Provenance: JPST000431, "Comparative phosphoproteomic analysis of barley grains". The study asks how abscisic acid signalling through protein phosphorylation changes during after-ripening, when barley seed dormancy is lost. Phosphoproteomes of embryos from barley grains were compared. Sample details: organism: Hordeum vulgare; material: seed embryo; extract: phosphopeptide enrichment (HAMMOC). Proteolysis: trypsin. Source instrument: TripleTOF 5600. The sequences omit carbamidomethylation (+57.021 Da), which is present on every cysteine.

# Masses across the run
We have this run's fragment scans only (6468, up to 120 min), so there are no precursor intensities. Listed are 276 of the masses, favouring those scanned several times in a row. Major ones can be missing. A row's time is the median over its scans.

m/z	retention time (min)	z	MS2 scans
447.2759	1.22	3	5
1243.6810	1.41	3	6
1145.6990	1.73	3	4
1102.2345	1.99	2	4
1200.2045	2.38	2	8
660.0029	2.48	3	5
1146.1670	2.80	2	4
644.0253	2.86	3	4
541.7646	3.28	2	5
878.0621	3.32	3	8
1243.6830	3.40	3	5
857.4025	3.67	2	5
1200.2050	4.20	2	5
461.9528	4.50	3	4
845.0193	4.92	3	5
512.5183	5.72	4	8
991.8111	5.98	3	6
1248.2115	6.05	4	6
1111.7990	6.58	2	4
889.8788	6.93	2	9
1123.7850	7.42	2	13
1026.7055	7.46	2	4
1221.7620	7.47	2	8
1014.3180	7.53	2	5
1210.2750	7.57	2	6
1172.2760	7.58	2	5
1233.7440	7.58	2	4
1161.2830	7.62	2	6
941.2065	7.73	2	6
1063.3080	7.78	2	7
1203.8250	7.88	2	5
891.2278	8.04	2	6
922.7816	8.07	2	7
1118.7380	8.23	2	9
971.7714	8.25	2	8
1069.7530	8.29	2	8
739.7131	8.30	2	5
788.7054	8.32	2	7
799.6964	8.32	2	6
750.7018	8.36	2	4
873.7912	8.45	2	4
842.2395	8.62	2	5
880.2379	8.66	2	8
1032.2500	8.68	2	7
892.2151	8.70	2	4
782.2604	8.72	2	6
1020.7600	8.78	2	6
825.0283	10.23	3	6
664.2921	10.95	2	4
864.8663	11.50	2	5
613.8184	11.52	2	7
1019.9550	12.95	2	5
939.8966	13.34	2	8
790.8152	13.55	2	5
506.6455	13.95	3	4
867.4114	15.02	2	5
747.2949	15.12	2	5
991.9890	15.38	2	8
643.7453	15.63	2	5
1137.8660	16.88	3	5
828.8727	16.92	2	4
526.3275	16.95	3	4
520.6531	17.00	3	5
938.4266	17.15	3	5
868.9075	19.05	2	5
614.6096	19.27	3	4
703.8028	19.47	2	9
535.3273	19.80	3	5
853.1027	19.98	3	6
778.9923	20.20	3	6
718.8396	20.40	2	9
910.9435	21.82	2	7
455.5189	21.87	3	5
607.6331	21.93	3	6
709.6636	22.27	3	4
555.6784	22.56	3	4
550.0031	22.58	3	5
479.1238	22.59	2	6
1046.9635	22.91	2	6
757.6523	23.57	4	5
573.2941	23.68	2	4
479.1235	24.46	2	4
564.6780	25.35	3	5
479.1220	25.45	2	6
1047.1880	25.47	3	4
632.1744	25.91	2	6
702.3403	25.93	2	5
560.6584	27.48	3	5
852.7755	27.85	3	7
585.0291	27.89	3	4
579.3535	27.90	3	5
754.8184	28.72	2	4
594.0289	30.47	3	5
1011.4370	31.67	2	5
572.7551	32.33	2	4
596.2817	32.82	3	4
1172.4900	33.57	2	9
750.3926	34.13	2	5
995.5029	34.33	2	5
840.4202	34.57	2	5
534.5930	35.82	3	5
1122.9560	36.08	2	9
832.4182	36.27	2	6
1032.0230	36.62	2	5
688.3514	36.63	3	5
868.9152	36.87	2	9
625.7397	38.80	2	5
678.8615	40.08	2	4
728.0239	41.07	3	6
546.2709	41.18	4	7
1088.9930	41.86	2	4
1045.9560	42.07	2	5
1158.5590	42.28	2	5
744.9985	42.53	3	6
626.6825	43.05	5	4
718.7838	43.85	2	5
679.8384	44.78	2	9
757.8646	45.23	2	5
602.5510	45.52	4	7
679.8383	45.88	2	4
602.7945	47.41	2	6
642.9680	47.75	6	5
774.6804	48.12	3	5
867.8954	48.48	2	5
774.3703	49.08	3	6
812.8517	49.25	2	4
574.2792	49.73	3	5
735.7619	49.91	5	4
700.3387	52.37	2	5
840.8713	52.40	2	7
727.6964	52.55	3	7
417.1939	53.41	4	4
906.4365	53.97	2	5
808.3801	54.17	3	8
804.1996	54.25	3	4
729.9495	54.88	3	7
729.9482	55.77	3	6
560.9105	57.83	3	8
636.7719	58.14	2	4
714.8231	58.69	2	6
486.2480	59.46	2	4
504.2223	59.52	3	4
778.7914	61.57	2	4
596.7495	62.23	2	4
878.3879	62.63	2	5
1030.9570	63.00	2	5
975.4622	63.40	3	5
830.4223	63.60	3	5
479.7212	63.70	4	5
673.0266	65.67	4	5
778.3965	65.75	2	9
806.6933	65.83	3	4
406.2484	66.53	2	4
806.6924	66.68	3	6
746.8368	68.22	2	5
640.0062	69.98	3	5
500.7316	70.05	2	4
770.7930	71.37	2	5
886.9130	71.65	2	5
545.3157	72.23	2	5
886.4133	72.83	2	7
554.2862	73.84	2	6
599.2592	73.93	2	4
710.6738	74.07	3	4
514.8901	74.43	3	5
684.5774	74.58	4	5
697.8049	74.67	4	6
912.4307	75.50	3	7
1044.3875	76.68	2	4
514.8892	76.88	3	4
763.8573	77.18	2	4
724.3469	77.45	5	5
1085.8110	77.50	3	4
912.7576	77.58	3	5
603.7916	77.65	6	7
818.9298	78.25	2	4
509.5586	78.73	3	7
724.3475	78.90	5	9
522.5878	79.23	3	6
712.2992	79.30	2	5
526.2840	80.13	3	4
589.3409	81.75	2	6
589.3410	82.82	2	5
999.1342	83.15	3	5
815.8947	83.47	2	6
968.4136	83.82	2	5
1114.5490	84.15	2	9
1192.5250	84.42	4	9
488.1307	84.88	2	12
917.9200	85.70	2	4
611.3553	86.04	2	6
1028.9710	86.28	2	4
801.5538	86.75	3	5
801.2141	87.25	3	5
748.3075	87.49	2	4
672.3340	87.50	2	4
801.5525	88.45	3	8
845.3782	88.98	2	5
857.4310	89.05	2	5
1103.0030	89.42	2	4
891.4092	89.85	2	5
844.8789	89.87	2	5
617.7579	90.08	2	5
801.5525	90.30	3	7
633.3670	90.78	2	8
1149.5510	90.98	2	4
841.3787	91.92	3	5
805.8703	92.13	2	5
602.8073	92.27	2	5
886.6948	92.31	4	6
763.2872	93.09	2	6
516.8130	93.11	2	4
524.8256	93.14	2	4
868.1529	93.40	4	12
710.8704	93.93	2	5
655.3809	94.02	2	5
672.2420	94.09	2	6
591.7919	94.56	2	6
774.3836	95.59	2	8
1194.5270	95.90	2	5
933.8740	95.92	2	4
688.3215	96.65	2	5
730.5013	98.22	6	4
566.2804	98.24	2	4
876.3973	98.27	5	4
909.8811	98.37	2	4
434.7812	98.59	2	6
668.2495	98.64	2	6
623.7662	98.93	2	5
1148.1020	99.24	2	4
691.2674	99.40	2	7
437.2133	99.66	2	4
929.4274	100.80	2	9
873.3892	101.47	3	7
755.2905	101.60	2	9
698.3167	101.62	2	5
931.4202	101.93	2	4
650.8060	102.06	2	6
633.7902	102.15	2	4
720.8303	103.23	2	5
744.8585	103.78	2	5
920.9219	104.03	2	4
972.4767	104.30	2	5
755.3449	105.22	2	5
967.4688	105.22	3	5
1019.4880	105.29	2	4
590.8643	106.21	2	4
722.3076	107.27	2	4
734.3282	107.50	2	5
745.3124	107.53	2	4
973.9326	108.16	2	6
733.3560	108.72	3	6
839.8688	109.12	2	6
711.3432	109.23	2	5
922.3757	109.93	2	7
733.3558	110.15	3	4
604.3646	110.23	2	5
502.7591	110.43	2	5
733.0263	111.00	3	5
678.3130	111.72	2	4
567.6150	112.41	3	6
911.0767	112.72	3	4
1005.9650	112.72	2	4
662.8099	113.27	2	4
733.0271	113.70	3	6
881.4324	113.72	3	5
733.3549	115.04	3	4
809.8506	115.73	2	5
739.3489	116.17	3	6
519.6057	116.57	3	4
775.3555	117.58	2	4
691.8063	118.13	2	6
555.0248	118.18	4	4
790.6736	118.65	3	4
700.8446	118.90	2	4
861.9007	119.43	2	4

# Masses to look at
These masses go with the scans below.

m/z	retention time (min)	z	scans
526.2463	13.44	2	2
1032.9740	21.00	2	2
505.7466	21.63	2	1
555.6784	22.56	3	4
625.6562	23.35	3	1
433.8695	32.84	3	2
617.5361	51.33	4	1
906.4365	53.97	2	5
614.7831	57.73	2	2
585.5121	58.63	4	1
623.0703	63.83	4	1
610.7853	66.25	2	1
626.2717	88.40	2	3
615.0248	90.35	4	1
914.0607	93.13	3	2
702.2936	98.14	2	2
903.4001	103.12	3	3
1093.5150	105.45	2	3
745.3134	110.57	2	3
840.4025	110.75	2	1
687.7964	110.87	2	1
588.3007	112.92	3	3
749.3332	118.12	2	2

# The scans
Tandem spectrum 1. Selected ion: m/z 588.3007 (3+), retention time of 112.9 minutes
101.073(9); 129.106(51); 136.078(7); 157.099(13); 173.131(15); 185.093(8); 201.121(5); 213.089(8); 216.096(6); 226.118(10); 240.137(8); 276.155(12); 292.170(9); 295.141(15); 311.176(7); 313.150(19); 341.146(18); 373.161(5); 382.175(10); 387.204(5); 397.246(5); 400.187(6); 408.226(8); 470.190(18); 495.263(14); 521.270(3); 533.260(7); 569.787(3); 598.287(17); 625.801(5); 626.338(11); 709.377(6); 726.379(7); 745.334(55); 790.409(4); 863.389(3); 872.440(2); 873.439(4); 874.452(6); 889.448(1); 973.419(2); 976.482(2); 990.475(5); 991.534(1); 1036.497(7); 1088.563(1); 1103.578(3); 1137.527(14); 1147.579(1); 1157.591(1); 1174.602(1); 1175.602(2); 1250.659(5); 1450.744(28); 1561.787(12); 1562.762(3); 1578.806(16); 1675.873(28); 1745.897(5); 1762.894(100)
Peak annotations: 276.155: y_2 | 533.260: y_4 | 745.334: y_6 | 873.439: y_7 | 1036.497: y_8 | 1137.527: y_9 | 1450.744: y_12 | 1578.806: y_13 | 1675.873: y_14 | 185.093: b_2 | 313.150: b_3 | 400.187: b_4 | 1561.787: y_13-NH3 | 295.141: b_3-H2O | 382.175: b_4-H2O | 495.263: b_5-H2O | 709.377: b_7-H2O | 872.440: b_8-H2O | 157.099: a_2 | 1762.894: parent | 213.089: int PD | 216.096: int QS | 226.118: int PQ | 341.146: int PDQ | 470.190: int PDQE | 598.287: int PDQEK | 136.078: imm Y
Peptide: SPQSIITYKPDQEKE
P(correct): 99%
Alternative assignments: none close

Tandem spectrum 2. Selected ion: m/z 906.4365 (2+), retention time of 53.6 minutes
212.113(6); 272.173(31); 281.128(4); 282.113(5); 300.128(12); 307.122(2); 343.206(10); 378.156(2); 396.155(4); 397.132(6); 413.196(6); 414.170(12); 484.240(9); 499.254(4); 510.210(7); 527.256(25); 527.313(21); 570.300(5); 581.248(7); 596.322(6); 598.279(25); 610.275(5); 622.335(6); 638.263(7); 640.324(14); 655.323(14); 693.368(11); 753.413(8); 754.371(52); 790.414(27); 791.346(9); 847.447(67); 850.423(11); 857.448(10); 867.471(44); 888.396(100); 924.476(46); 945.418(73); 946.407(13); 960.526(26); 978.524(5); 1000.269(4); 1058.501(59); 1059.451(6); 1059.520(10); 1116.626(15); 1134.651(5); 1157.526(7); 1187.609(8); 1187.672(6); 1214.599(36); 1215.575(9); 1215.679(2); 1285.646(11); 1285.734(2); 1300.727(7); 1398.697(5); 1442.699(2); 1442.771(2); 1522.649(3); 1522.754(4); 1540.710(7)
Peak annotations: 272.173: y_2 | 343.206: y_3 | 791.346: y_7 | 888.396: y_8 | 945.418: y_9 | 1058.501: y_10 | 1214.599: y_12 | 1285.646: y_13 | 1398.697: y_14 | 414.170: b_4 | 527.256: b_5 | 598.279: b_6 | 754.371: b_8 | 867.471: b_9 | 924.476: b_10 | 1540.710: b_16 | 596.322: y_6-H3PO4 | 693.368: y_7-H3PO4 | 790.414: y_8-H3PO4 | 847.447: y_9-H3PO4 | 960.526: y_10-H3PO4 | 1116.626: y_12-H3PO4 | 1187.672: y_13-H3PO4 | 1300.727: y_14-H3PO4 | 281.128: b_3-H2O | 282.113: b_3-NH3 | 396.155: b_4-H2O | 397.132: b_4-NH3 | 510.210: b_5-NH3 | 581.248: b_6-NH3 | 850.423: b_9-NH3 | 1187.609: b_13-H3PO4 | 1442.699: b_16-H3PO4 | 499.254: a_5 | 857.448: parent-H3PO4 2+ | 484.240: int PSDLA
Peptide: NPSDLAGVLGPPS[Phospho]PSAPR
P(correct): 60%
Alternative assignments: NPSDLAGVLGPPSPS[Phospho]APR (prob. 35%)
The fragments leave the site open.

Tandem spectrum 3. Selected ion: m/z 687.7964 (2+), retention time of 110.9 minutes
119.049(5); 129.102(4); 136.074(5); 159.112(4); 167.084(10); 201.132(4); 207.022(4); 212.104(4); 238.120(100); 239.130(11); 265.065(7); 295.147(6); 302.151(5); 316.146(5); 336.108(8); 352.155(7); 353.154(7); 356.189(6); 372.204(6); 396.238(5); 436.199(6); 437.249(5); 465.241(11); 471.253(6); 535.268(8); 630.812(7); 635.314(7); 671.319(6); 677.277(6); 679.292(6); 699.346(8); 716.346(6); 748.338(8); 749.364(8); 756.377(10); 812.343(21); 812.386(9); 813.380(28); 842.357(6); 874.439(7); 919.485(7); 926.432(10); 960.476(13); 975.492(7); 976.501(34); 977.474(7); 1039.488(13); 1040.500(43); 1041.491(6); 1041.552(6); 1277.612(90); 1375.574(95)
Peak annotations: 436.199: y_3 | 535.268: y_4 | 812.386: y_6 | 1039.488: y_9 | 677.277: b_7 | 372.204: y_3-CH4SO | 167.084: b_2-H3PO4 | 238.120: b_3-H3PO4 | 352.155: b_5-H3PO4 | 465.241: b_6-H3PO4 | 679.292: parent-NH3 2+ | 136.074: imm Y
Peptide: S[Phospho]PAGGINYVM[Oxidation]NR
P(correct): 99%
Alternative assignments: none close

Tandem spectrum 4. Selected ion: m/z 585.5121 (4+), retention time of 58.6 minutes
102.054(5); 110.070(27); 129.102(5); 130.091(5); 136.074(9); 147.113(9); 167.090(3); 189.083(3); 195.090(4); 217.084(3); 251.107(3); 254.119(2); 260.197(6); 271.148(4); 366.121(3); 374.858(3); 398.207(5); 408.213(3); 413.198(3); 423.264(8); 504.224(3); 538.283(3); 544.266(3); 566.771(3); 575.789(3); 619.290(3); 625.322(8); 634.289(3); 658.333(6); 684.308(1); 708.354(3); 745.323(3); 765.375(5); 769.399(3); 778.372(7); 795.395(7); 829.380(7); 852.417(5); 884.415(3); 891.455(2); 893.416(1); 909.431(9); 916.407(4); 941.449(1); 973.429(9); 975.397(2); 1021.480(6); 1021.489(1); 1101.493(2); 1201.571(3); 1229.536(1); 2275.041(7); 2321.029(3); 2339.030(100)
Peak annotations: 147.113: y_1 | 260.197: y_2 | 423.264: y_3 | 538.283: y_4 | 625.322: y_5 | 829.380: y_7 | 916.407: y_8 | 973.429: y_9 | 1101.493: y_21 2+ | 195.090: b_2 | 408.213: b_4 | 778.372: b_8 | 1021.480: b_10 | 619.290: b_12 2+ | 413.198: b_12 3+ | 504.224: b_15 3+ | 129.102: y_1-H2O | 852.417: y_8-CH4SO | 909.431: y_9-CH4SO | 566.771: b_11-H2O 2+ | 167.090: a_2 | 2339.030: parent | 102.054: imm E | 110.070: imm H | 136.074: imm Y
Peptide: HGGRPESGKDESEGSGM[Oxidation]SDYLK
P(correct): 99%
Alternative assignments: none close

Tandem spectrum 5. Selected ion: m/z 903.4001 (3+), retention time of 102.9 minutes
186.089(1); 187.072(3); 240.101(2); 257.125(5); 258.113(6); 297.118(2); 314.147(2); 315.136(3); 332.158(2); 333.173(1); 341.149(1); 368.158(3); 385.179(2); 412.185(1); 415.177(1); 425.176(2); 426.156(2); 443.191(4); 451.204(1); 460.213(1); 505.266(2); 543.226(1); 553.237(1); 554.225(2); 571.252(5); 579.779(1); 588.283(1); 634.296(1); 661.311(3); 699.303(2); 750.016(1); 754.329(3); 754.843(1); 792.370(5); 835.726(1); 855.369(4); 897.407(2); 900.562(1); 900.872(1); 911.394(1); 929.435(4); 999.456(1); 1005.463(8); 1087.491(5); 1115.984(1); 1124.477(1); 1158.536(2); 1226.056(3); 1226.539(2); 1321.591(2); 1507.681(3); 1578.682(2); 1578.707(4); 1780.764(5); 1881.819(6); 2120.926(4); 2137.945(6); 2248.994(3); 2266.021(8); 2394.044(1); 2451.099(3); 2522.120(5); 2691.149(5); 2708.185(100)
Peak annotations: 333.173: y_3 | 505.266: y_5 | 634.296: y_6 | 792.370: y_8 | 929.435: y_9 | 1087.491: y_11 | 1158.536: y_12 | 579.779: y_12 2+ | 1321.591: y_13 | 661.311: y_13 2+ | 1507.681: y_15 | 754.329: y_15 2+ | 1578.707: y_16 | 855.369: y_17 2+ | 1780.764: y_18 | 1881.819: y_19 | 1005.463: y_20 2+ | 2137.945: y_21 | 2266.021: y_22 | 2394.044: y_23 | 2451.099: y_24 | 1226.056: y_24 2+ | 2522.120: y_25 | 187.072: b_2 | 258.113: b_3 | 315.136: b_4 | 443.191: b_5 | 571.252: b_6 | 699.303: b_7 | 999.456: b_10 | 2120.926: y_21-NH3 | 2248.994: y_22-NH3 | 240.101: b_3-H2O | 297.118: b_4-H2O | 425.176: b_5-H2O | 426.156: b_5-NH3 | 553.237: b_6-H2O | 554.225: b_6-NH3 | 911.394: b_9-NH3 | 897.407: parent-H2O 3+ | 2708.185: parent | 186.089: int GQ | 257.125: int QQ | 314.147: int GQQ
Peptide: DAAGQQQQTAMAGEYAGTHGTEATGEK
P(correct): 99%
Alternative assignments: none close

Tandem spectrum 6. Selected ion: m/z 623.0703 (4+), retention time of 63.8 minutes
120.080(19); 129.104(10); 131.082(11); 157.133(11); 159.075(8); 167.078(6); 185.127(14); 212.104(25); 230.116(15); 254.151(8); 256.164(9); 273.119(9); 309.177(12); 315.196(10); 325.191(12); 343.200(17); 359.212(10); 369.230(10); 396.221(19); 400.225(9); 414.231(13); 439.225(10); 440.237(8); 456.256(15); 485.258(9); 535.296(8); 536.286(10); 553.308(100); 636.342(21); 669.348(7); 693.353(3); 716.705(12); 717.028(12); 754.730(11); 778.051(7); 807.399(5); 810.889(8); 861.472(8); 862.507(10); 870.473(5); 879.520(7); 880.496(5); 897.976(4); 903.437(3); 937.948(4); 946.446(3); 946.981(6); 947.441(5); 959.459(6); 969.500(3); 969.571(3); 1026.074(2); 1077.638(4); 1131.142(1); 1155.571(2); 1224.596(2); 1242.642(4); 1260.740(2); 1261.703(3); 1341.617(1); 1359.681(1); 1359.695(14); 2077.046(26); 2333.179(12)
Peak annotations: 456.256: y_4 | 553.308: y_5 | 959.459: y_8 | 946.446: y_17 2+ | 159.075: b_2 | 230.116: b_3 | 343.200: b_4 | 414.231: b_5 | 870.473: b_10 | 439.225: y_4-NH3 | 535.296: y_5-H2O | 536.286: y_5-NH3 | 636.342: y_6-H3PO4 | 937.948: y_17-NH3 2+ | 212.104: b_3-H2O | 325.191: b_4-H2O | 396.221: b_5-H2O | 131.082: a_2 | 157.133: int AL-CO | 185.127: int AL | 256.164: int ALA | 273.119: int SNA | 120.080: imm F
Peptide: ASALAALSNAFNPSSKPKT[Phospho]PPPSR
P(correct): 85%
Alternative assignments: none close

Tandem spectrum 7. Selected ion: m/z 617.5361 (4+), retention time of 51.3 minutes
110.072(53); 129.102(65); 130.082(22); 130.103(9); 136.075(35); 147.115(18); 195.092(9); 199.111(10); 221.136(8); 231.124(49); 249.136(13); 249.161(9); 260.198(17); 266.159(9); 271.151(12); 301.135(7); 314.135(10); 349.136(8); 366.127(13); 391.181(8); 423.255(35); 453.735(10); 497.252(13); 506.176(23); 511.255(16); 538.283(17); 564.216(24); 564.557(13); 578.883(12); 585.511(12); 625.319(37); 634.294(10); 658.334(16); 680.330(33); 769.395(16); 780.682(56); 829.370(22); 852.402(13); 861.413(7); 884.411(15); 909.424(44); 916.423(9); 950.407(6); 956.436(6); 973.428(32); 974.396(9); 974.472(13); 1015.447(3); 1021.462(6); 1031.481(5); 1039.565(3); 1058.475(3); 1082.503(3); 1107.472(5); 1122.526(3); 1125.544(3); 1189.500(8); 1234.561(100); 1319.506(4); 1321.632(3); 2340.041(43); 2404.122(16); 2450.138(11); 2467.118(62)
Against scan 4, this peptide measures about 128.10 Da heavier. Recurring here: scan 4's y_1, y_2, y_3, y_4, y_5, y_7, y_8 and y_9.
Peak annotations: 147.115: y_1 | 260.198: y_2 | 423.255: y_3 | 538.283: y_4 | 625.319: y_5 | 829.370: y_7 | 916.423: y_8 | 973.428: y_9 | 1189.500: y_11 | 585.511: y_22 4+ | 266.159: b_2 | 453.735: b_9 2+ | 129.102: y_1-H2O | 909.424: y_9-CH4SO | 249.136: b_2-NH3 | 2467.118: parent | 271.151: int GGR | 314.135: int PES | 366.127: int SDY | 110.072: imm H | 136.075: imm Y | 130.103: y_1-H2O isotope
Peptide: KHGGRPESGKDESEGSGM[Oxidation]SDYLK
P(correct): 99%
Alternative assignments: none close

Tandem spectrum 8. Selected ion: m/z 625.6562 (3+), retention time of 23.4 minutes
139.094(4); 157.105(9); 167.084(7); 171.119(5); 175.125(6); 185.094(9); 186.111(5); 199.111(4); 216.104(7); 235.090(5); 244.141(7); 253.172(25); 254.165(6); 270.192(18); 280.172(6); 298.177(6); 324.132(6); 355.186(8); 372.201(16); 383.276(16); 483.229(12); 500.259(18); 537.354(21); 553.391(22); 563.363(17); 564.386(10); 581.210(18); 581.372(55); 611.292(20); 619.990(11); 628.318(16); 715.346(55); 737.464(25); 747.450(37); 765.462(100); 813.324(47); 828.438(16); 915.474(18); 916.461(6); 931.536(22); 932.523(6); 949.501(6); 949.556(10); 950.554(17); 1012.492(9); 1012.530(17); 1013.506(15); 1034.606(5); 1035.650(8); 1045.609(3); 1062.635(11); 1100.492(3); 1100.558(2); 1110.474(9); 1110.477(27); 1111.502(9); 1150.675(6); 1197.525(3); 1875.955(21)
Peak annotations: 813.324: y_6 | 1197.525: y_10 | 270.192: b_2 | 383.276: b_3 | 581.372: b_5 | 765.462: b_7 | 1062.635: b_10 | 244.141: y_2-H3PO4 | 372.201: y_3-H3PO4 | 500.259: y_4-H3PO4 | 581.210: y_4-NH3 | 628.318: y_5-H3PO4 | 715.346: y_6-H3PO4 | 828.438: y_7-H3PO4 | 563.363: b_5-H2O | 747.450: b_7-H2O | 931.536: b_9-H2O | 932.523: b_9-NH3 | 1045.609: b_10-NH3 | 737.464: a_7 | 298.177: int PSL
Peptide: LRLPTPSPSLSQQQS[Phospho]R
P(correct): 99%
Alternative assignments: none close

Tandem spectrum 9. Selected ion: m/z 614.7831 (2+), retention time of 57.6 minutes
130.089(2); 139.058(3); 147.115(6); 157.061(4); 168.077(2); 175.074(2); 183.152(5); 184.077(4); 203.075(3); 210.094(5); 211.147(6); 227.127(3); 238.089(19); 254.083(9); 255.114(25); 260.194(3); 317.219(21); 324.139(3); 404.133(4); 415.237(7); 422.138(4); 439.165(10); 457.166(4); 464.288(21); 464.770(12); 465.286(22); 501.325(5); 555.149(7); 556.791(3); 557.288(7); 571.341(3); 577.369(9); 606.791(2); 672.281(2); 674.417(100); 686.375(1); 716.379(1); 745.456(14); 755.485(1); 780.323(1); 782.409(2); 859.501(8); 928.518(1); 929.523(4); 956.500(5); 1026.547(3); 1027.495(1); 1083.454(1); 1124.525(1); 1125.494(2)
Peak annotations: 147.115: y_1 | 260.194: y_2 | 317.219: y_3 | 464.288: y_4 | 577.369: y_5 | 674.417: y_6 | 745.456: y_7 | 859.501: y_8 | 555.149: b_5 | 928.518: y_9-H3PO4 | 464.770: y_9-H3PO4 2+ | 457.166: b_5-H3PO4 | 175.074: a_2
Peptide: DSS[Phospho]NAPLFGLK
P(correct): 60%
Alternative assignments: DS[Phospho]SNAPLFGLK (prob. 40%)
The fragments leave the site open.

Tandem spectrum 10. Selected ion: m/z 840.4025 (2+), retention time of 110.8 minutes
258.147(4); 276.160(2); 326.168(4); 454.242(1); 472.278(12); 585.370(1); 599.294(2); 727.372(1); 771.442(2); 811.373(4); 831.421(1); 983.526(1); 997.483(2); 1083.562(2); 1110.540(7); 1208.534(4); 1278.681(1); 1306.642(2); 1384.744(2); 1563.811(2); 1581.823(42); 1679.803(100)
Peak annotations: 276.160: y_2 | 472.278: y_4 | 585.370: y_5 | 983.526: y_9 | 1384.744: y_13 | 1208.534: b_12 | 258.147: y_2-H2O | 727.372: y_14-H3PO4 2+ | 599.294: b_7-H3PO4 | 811.373: b_9-H3PO4 | 997.483: b_11-H3PO4 | 1110.540: b_12-H3PO4 | 1679.803: parent
Peptide: AGS[Phospho]GSTRPDSVLPVEK
P(correct): 80%
Alternative assignments: AGSGS[Phospho]TRPDSVLPVEK (prob. 5%)
The fragments leave the site open.

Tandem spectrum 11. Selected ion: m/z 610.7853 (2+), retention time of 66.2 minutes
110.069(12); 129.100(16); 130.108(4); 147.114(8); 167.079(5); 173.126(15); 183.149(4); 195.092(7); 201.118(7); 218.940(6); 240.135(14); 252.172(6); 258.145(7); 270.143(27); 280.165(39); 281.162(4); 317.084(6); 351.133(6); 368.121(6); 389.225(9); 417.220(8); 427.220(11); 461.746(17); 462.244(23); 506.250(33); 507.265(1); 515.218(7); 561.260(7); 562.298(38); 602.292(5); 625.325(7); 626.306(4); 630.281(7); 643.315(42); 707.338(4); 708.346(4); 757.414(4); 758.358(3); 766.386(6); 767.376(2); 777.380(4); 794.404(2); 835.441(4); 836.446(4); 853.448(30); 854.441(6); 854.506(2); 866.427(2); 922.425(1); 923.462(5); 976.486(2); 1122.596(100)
Peak annotations: 147.114: y_1 | 506.250: y_5 | 643.315: y_6 | 853.448: y_8 | 368.121: b_3 | 258.145: y_2-NH3 | 835.441: y_8-H2O | 461.746: y_9-H3PO4 2+ | 270.143: b_3-H3PO4 | 976.486: b_10-H3PO4 | 173.126: a_2 | 110.069: imm H
Peptide: SLS[Phospho]PLHGSSQK
P(correct): 95%
Alternative assignments: none close

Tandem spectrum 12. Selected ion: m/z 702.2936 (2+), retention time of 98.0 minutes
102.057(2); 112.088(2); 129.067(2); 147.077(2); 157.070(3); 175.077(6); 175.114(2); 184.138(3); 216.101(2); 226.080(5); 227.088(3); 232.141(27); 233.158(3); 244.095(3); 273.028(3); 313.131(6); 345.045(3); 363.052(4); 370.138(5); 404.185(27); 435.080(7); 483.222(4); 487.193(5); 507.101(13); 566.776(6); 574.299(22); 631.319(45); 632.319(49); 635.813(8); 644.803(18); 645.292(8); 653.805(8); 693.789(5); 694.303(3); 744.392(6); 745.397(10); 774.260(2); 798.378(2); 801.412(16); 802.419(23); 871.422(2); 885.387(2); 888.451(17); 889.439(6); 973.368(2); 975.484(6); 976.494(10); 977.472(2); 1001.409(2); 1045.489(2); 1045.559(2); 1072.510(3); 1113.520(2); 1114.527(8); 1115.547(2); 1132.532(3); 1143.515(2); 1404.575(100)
Peak annotations: 232.141: y_2 | 404.185: y_4 | 574.299: y_6 | 631.319: y_7 | 744.392: y_8 | 801.412: y_9 | 888.451: y_10 | 975.484: y_11 | 871.422: y_10-NH3 | 1045.489: y_12-NH3 | 1132.532: y_13-NH3 | 566.776: y_13-NH3 2+ | 244.095: b_3-H3PO4 | 693.789: parent-NH3 2+ | 112.088: imm R-NH3
Peptide: S[Phospho]SSSSSGLGGIGDGR
P(correct): 35%
Alternative assignments: SSS[Phospho]SSSGLGGIGDGR (prob. 30%); SS[Phospho]SSSSGLGGIGDGR (prob. 25%); SSSS[Phospho]SSGLGGIGDGR (prob. 10%)
The fragments leave the site open.

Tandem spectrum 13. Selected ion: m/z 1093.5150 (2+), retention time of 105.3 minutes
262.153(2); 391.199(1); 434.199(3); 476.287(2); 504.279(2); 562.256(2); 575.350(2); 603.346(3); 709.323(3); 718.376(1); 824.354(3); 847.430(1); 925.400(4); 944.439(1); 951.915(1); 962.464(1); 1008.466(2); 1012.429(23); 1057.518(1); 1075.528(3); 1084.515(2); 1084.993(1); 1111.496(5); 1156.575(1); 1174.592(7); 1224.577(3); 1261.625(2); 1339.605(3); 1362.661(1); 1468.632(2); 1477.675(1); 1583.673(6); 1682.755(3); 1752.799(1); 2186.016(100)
Peak annotations: 262.153: y_2 | 434.199: y_4 | 562.256: y_5 | 709.323: y_6 | 824.354: y_7 | 925.400: y_8 | 1012.429: y_9 | 1111.496: y_10 | 1224.577: y_11 | 1339.605: y_12 | 1468.632: y_13 | 1583.673: y_14 | 1682.755: y_15 | 951.915: y_17 2+ | 1008.466: y_18 2+ | 504.279: b_5 | 603.346: b_6 | 718.376: b_7 | 847.430: b_8 | 1075.528: b_10 | 1174.592: b_11 | 1261.625: b_12 | 1362.661: b_13 | 1752.799: b_16 | 944.439: b_9-H2O | 1057.518: b_10-H2O | 1156.575: b_11-H2O | 476.287: a_5 | 575.350: a_6 | 1084.515: parent-H2O 2+ | 1084.993: parent-NH3 2+ | 2186.016: parent
Peptide: GILGYVDEDLVSTDFQGDSR
P(correct): 99%
Alternative assignments: none close

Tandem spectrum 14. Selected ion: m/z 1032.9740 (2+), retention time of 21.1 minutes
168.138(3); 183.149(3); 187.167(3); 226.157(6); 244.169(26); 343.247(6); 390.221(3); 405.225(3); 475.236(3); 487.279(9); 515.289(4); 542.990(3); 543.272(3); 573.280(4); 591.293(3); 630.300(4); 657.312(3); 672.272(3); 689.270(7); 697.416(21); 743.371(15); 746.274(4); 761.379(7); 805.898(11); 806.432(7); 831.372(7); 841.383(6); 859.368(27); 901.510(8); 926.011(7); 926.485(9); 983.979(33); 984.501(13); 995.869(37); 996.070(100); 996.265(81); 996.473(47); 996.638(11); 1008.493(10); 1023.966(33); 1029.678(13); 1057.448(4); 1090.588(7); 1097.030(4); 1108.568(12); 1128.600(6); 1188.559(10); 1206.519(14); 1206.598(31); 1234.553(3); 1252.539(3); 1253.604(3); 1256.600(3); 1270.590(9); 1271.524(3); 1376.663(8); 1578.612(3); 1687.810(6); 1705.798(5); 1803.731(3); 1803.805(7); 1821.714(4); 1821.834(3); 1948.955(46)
Peak annotations: 244.169: y_2 | 487.279: y_5 | 697.416: y_7 | 1008.493: y_10 | 1206.598: y_12 | 1376.663: y_14 | 805.898: y_16 2+ | 689.270: b_6 | 746.274: b_7 | 859.368: b_8 | 1188.559: y_12-H2O | 591.293: b_6-H3PO4 | 761.379: b_8-H3PO4 | 1803.805: b_18-H2O | 831.372: a_8 | 983.979: parent-H3PO4 2+ | 1023.966: parent-H2O 2+ | 405.225: int PHGI
Peptide: LSSS[Phospho]PHGIPTGSS[Phospho]PIGSVPK
P(correct): 35%
Alternative assignments: LS[Phospho]SSPHGIPTGSS[Phospho]PIGSVPK (prob. 20%); LSSS[Phospho]PHGIPTGS[Phospho]SPIGSVPK (prob. 10%); LSS[Phospho]SPHGIPTGSS[Phospho]PIGSVPK (prob. 5%)
The fragments leave the site open.

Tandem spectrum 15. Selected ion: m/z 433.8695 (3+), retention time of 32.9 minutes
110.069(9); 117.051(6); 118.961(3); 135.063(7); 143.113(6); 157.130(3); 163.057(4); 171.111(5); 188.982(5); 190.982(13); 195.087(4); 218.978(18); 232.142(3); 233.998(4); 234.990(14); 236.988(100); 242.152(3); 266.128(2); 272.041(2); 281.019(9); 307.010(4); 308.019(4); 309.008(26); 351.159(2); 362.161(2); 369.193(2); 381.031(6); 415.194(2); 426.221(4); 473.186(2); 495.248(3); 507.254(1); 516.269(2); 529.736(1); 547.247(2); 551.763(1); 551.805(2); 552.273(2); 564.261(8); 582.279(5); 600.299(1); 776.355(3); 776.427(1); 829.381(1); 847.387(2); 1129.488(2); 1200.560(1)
Peak annotations: 232.142: y_2 | 369.193: y_3 | 426.221: y_4 | 473.186: y_9 2+ | 529.736: y_10 2+ | 1129.488: y_11 | 171.111: b_2 | 242.152: b_3 | 495.248: y_5-H3PO4 | 582.279: y_6-H3PO4 | 776.355: y_8-H3PO4 | 847.387: y_9-H3PO4 | 516.269: y_11-H3PO4 2+ | 110.069: imm H
Peptide: VAALAGHSS[Phospho]GHGR
P(correct): 70%
Alternative assignments: VAALAGHS[Phospho]SGHGR (prob. 20%)
The fragments leave the site open.

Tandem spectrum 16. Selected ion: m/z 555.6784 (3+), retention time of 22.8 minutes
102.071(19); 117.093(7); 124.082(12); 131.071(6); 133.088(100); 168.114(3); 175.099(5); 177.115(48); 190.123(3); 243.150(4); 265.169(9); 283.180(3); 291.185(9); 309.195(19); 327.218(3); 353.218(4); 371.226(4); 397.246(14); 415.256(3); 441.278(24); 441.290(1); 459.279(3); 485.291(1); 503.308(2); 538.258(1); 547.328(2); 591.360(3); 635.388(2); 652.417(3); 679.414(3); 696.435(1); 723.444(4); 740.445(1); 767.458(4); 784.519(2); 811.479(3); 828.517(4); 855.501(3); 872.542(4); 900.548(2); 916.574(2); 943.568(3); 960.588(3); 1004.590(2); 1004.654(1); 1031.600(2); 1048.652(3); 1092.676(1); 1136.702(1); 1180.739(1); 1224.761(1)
Peak annotations: none made
Peptide: no reliable match

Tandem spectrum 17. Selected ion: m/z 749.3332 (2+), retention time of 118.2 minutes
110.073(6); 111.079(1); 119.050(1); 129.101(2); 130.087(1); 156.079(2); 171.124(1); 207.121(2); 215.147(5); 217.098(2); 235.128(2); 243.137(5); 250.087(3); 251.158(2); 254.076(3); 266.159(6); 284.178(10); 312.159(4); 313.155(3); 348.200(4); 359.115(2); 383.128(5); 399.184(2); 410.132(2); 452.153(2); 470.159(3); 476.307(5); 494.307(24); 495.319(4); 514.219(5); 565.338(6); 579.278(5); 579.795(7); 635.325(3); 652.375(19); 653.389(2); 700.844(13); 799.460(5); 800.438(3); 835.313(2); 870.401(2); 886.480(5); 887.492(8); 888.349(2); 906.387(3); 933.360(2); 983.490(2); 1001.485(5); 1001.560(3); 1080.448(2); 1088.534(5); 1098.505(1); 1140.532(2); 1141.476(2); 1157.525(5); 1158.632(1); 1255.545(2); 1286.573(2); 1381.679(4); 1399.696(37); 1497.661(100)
Peak annotations: 494.307: y_4 | 565.338: y_5 | 652.375: y_6 | 799.460: y_7 | 886.480: y_8 | 1088.534: y_10 | 1255.545: y_11 | 243.137: b_2 | 410.132: b_3 | 129.101: y_1-H2O | 130.087: y_1-NH3 | 266.159: y_2-H2O | 983.490: y_9-H2O | 579.278: y_11-H3PO4 2+ | 312.159: b_3-H3PO4 | 399.184: b_4-H3PO4 | 514.219: b_5-H3PO4 | 906.387: b_9-H3PO4 | 1497.661: parent | 348.200: int PLH | 110.073: imm H
Peptide: LES[Phospho]SDSFSAPLHK
P(correct): 99%
Alternative assignments: none close

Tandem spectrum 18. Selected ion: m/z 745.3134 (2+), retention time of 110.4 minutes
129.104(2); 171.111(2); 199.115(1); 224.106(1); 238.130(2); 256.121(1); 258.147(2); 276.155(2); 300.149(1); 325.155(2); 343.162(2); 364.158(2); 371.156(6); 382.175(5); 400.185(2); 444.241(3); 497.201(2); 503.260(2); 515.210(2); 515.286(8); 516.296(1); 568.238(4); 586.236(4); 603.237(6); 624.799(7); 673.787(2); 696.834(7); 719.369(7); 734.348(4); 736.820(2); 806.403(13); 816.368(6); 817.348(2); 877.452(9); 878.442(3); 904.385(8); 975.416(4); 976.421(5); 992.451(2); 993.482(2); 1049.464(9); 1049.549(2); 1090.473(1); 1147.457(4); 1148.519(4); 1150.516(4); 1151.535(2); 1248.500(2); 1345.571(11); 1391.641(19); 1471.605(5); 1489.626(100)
Peak annotations: 276.155: y_2 | 817.348: y_7 | 904.385: y_8 | 975.416: y_9 | 1147.457: y_11 | 1248.500: y_12 | 1345.571: y_13 | 343.162: b_4 | 400.185: b_5 | 515.210: b_6 | 586.236: b_7 | 258.147: y_2-H2O | 444.241: y_4-H3PO4 | 515.286: y_5-H3PO4 | 719.369: y_7-H3PO4 | 806.403: y_8-H3PO4 | 877.452: y_9-H3PO4 | 992.451: y_10-H3PO4 | 1150.516: y_12-H3PO4 | 224.106: b_3-H2O | 325.155: b_4-H2O | 382.175: b_5-H2O | 497.201: b_6-H2O | 568.238: b_7-H2O | 1489.626: parent | 371.156: int PTGD
Peptide: SGPTGDASGFAS[Phospho]VEK
P(correct): 99%
Alternative assignments: none close

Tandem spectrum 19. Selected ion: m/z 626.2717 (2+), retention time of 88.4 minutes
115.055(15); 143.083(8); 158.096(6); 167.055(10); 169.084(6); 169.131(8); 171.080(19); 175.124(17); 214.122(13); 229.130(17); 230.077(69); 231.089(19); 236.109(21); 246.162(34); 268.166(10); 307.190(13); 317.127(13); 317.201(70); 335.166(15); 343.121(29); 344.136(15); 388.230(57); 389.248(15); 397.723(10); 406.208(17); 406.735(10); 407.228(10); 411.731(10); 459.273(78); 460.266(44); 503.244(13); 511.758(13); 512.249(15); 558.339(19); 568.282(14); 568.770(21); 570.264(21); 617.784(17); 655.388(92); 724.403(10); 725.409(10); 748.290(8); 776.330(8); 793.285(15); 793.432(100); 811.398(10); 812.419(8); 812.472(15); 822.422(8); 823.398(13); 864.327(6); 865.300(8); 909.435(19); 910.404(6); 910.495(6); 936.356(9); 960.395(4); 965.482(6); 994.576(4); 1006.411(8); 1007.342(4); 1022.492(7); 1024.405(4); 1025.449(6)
Peak annotations: 246.162: y_2 | 317.201: y_3 | 388.230: y_4 | 459.273: y_5 | 558.339: y_6 | 655.388: y_7 | 909.435: y_9 | 171.080: b_2 | 343.121: b_4 | 793.285: b_8 | 864.327: b_9 | 1006.411: b_11 | 158.096: y_1-NH3 | 229.130: y_2-NH3 | 724.403: y_8-H3PO4 | 143.083: a_2 | 214.122: int AAA | 230.077: int GGD | 268.166: int PVA
Peptide: [Acetyl]-AGGDSS[Phospho]PVAAAAR
P(correct): 80%
Alternative assignments: [Acetyl]-AGGDS[Phospho]SPVAAAAR (prob. 20%)
The fragments leave the site open.

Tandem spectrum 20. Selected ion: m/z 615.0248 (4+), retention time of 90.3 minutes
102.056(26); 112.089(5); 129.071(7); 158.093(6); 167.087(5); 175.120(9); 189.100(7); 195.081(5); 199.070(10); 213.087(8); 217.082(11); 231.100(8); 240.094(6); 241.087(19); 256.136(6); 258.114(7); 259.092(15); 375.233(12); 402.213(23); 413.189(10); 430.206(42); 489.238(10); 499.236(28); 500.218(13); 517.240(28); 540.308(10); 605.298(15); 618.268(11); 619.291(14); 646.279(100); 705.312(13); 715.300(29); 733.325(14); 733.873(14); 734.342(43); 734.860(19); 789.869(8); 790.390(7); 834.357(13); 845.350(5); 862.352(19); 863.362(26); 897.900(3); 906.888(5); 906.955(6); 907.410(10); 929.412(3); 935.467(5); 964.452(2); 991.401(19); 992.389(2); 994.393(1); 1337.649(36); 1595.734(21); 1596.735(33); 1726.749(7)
Peak annotations: 175.120: y_1 | 375.233: y_3 | 1337.649: y_10 | 1595.734: y_12 | 430.206: b_4 | 517.240: b_5 | 646.279: b_6 | 733.325: b_7 | 862.352: b_8 | 991.401: b_9 | 158.093: y_1-NH3 | 789.869: y_12-NH3 2+ | 897.900: y_14-NH3 2+ | 499.236: b_5-H2O | 500.218: b_5-NH3 | 715.300: b_7-H2O | 402.213: a_4 | 834.357: a_8 | 199.070: int SE-H2O | 213.087: int ET-H2O | 217.082: int SE | 231.100: int ET | 259.092: int EE | 102.056: imm E | 112.089: imm R-NH3 | 1596.735: y_12 isotope
Peptide: RGSESESEEEEEQQRYETVR
P(correct): 90%
Alternative assignments: none close

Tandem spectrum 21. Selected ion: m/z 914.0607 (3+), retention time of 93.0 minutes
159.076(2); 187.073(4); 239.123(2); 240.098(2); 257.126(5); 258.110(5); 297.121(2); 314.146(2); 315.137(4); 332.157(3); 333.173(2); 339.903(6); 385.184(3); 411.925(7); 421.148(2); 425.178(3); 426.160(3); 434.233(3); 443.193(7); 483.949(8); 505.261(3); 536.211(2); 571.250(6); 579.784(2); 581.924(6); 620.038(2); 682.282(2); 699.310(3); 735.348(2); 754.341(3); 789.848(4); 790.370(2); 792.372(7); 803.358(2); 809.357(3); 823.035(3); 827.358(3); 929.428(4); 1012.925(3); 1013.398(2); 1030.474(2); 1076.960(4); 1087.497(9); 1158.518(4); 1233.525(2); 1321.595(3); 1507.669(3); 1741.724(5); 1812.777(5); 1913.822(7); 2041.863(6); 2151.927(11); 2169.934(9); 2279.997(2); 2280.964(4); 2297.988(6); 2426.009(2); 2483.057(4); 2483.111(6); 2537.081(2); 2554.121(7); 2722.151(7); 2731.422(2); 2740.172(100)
Compared with scan 5, this peptide measures about 31.98 Da heavier. Recurring here: that scan's y_8, y_9, y_11, y_12, y_12 2+, y_13, y_15 and y_15 2+. Shifted by that mass: scan 5's y_18 to 1812.777, y_19 to 1913.822, y_21 to 2169.934, y_22 to 2297.988, y_23 to 2426.009.
Peak annotations: 333.173: y_3 | 434.233: y_4 | 505.261: y_5 | 735.348: y_7 | 792.372: y_8 | 929.428: y_9 | 1030.474: y_10 | 1087.497: y_11 | 1158.518: y_12 | 579.784: y_12 2+ | 1321.595: y_13 | 1507.669: y_15 | 754.341: y_15 2+ | 789.848: y_16 2+ | 1741.724: y_17 | 1812.777: y_18 | 1913.822: y_19 | 2041.863: y_20 | 2169.934: y_21 | 2297.988: y_22 | 2426.009: y_23 | 2483.057: y_24 | 2554.121: y_25 | 187.073: b_2 | 258.110: b_3 | 443.193: b_5 | 571.250: b_6 | 699.310: b_7 | 827.358: b_8 | 1233.525: b_12 | 1012.925: y_20-NH3 2+ | 2151.927: y_21-H2O | 1076.960: y_21-NH3 2+ | 2279.997: y_22-H2O | 2280.964: y_22-NH3 | 2537.081: y_25-NH3 | 240.098: b_3-H2O | 297.121: b_4-H2O | 425.178: b_5-H2O | 426.160: b_5-NH3 | 682.282: b_7-NH3 | 809.357: b_8-H2O | 159.076: a_2 | 2740.172: parent | 257.126: int QQ | 314.146: int GQQ | 385.184: int QQQ
Peptide: DAAGQQQQTAM[Dioxidation]AGEYAGTHGTEATGEK
P(correct): 85%
Alternative assignments: none close

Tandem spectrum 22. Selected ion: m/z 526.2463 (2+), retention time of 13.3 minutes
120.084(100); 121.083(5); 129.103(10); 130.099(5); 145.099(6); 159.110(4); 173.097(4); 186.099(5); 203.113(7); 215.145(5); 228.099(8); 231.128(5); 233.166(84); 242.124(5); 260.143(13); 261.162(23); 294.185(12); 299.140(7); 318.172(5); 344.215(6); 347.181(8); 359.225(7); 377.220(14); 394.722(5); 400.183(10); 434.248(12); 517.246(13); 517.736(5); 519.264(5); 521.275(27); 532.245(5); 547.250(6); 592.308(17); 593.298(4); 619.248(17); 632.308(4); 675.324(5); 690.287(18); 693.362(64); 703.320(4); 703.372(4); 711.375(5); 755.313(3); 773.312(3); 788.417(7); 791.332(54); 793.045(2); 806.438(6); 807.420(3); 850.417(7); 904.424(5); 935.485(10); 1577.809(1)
Peak annotations: 294.185: y_2 | 619.248: y_5 | 690.287: y_6 | 791.332: y_7 | 904.424: y_8 | 261.162: b_2 | 129.103: y_1-H2O | 377.220: y_3-H3PO4 | 434.248: y_4-H3PO4 | 521.275: y_5-H3PO4 | 592.308: y_6-H3PO4 | 693.362: y_7-H3PO4 | 773.312: y_7-H2O | 347.181: y_7-H3PO4 2+ | 806.438: y_8-H3PO4 | 233.166: a_2 | 517.246: parent-H2O 2+ | 517.736: parent-NH3 2+ | 120.084: imm F
Peptide: FLTASGT[Phospho]FK
P(correct): 95%
Alternative assignments: none close

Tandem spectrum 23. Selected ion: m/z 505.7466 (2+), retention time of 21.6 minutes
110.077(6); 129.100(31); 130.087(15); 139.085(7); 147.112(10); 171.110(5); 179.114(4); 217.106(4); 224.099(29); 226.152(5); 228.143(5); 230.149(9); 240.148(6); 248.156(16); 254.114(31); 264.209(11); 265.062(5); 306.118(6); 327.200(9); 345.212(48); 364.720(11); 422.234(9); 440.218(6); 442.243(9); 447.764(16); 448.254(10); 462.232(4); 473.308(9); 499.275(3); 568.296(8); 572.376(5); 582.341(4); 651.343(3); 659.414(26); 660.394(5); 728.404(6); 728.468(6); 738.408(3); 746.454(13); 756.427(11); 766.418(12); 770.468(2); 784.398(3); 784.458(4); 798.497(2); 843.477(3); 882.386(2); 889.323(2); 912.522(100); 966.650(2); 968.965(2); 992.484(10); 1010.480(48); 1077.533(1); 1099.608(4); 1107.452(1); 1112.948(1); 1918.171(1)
Peak annotations: 147.112: y_1 | 345.212: y_3 | 473.308: y_4 | 572.376: y_5 | 659.414: y_6 | 462.232: y_8 2+ | 130.087: y_1-NH3 | 230.149: y_2-H2O | 327.200: y_3-H2O | 364.720: y_7-H3PO4 2+ | 254.114: b_3-H3PO4 | 440.218: b_5-H3PO4
Peptide: SPS[Phospho]SVKPTK
P(correct): 85%
Alternative assignments: none close

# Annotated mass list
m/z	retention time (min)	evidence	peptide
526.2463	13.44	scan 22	FLTASGT[Phospho]FK
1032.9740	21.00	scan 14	LSSS[Phospho]PHGIPTGSS[Phospho]PIGSVPK (only a guess)
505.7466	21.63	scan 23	SPS[Phospho]SVKPTK
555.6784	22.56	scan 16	probably a PEG-type polymer or detergent, one of a series with steps of C2H4O
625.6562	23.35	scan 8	LRLPTPSPSLSQQQS[Phospho]R
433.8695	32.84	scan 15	VAALAGHSS[Phospho]GHGR (site uncertain)
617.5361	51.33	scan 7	KHGGRPESGKDESEGSGM[Oxidation]SDYLK
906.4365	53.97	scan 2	NPSDLAGVLGPPS[Phospho]PSAPR (site uncertain)
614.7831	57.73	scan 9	DSS[Phospho]NAPLFGLK (site uncertain)
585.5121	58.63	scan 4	HGGRPESGKDESEGSGM[Oxidation]SDYLK
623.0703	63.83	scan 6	ASALAALSNAFNPSSKPKT[Phospho]PPPSR
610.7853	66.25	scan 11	SLS[Phospho]PLHGSSQK
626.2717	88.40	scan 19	[Acetyl]-AGGDSS[Phospho]PVAAAAR (site uncertain)
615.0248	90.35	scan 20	RGSESESEEEEEQQRYETVR
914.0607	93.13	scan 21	DAAGQQQQTAM[Dioxidation]AGEYAGTHGTEATGEK
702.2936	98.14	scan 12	S[Phospho]SSSSSGLGGIGDGR (site uncertain)
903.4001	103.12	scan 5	DAAGQQQQTAMAGEYAGTHGTEATGEK
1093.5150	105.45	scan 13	GILGYVDEDLVSTDFQGDSR
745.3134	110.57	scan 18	SGPTGDASGFAS[Phospho]VEK
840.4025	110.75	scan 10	AGS[Phospho]GSTRPDSVLPVEK (site uncertain)
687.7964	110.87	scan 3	S[Phospho]PAGGINYVM[Oxidation]NR
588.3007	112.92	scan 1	SPQSIITYKPDQEKE
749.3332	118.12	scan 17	LES[Phospho]SDSFSAPLHK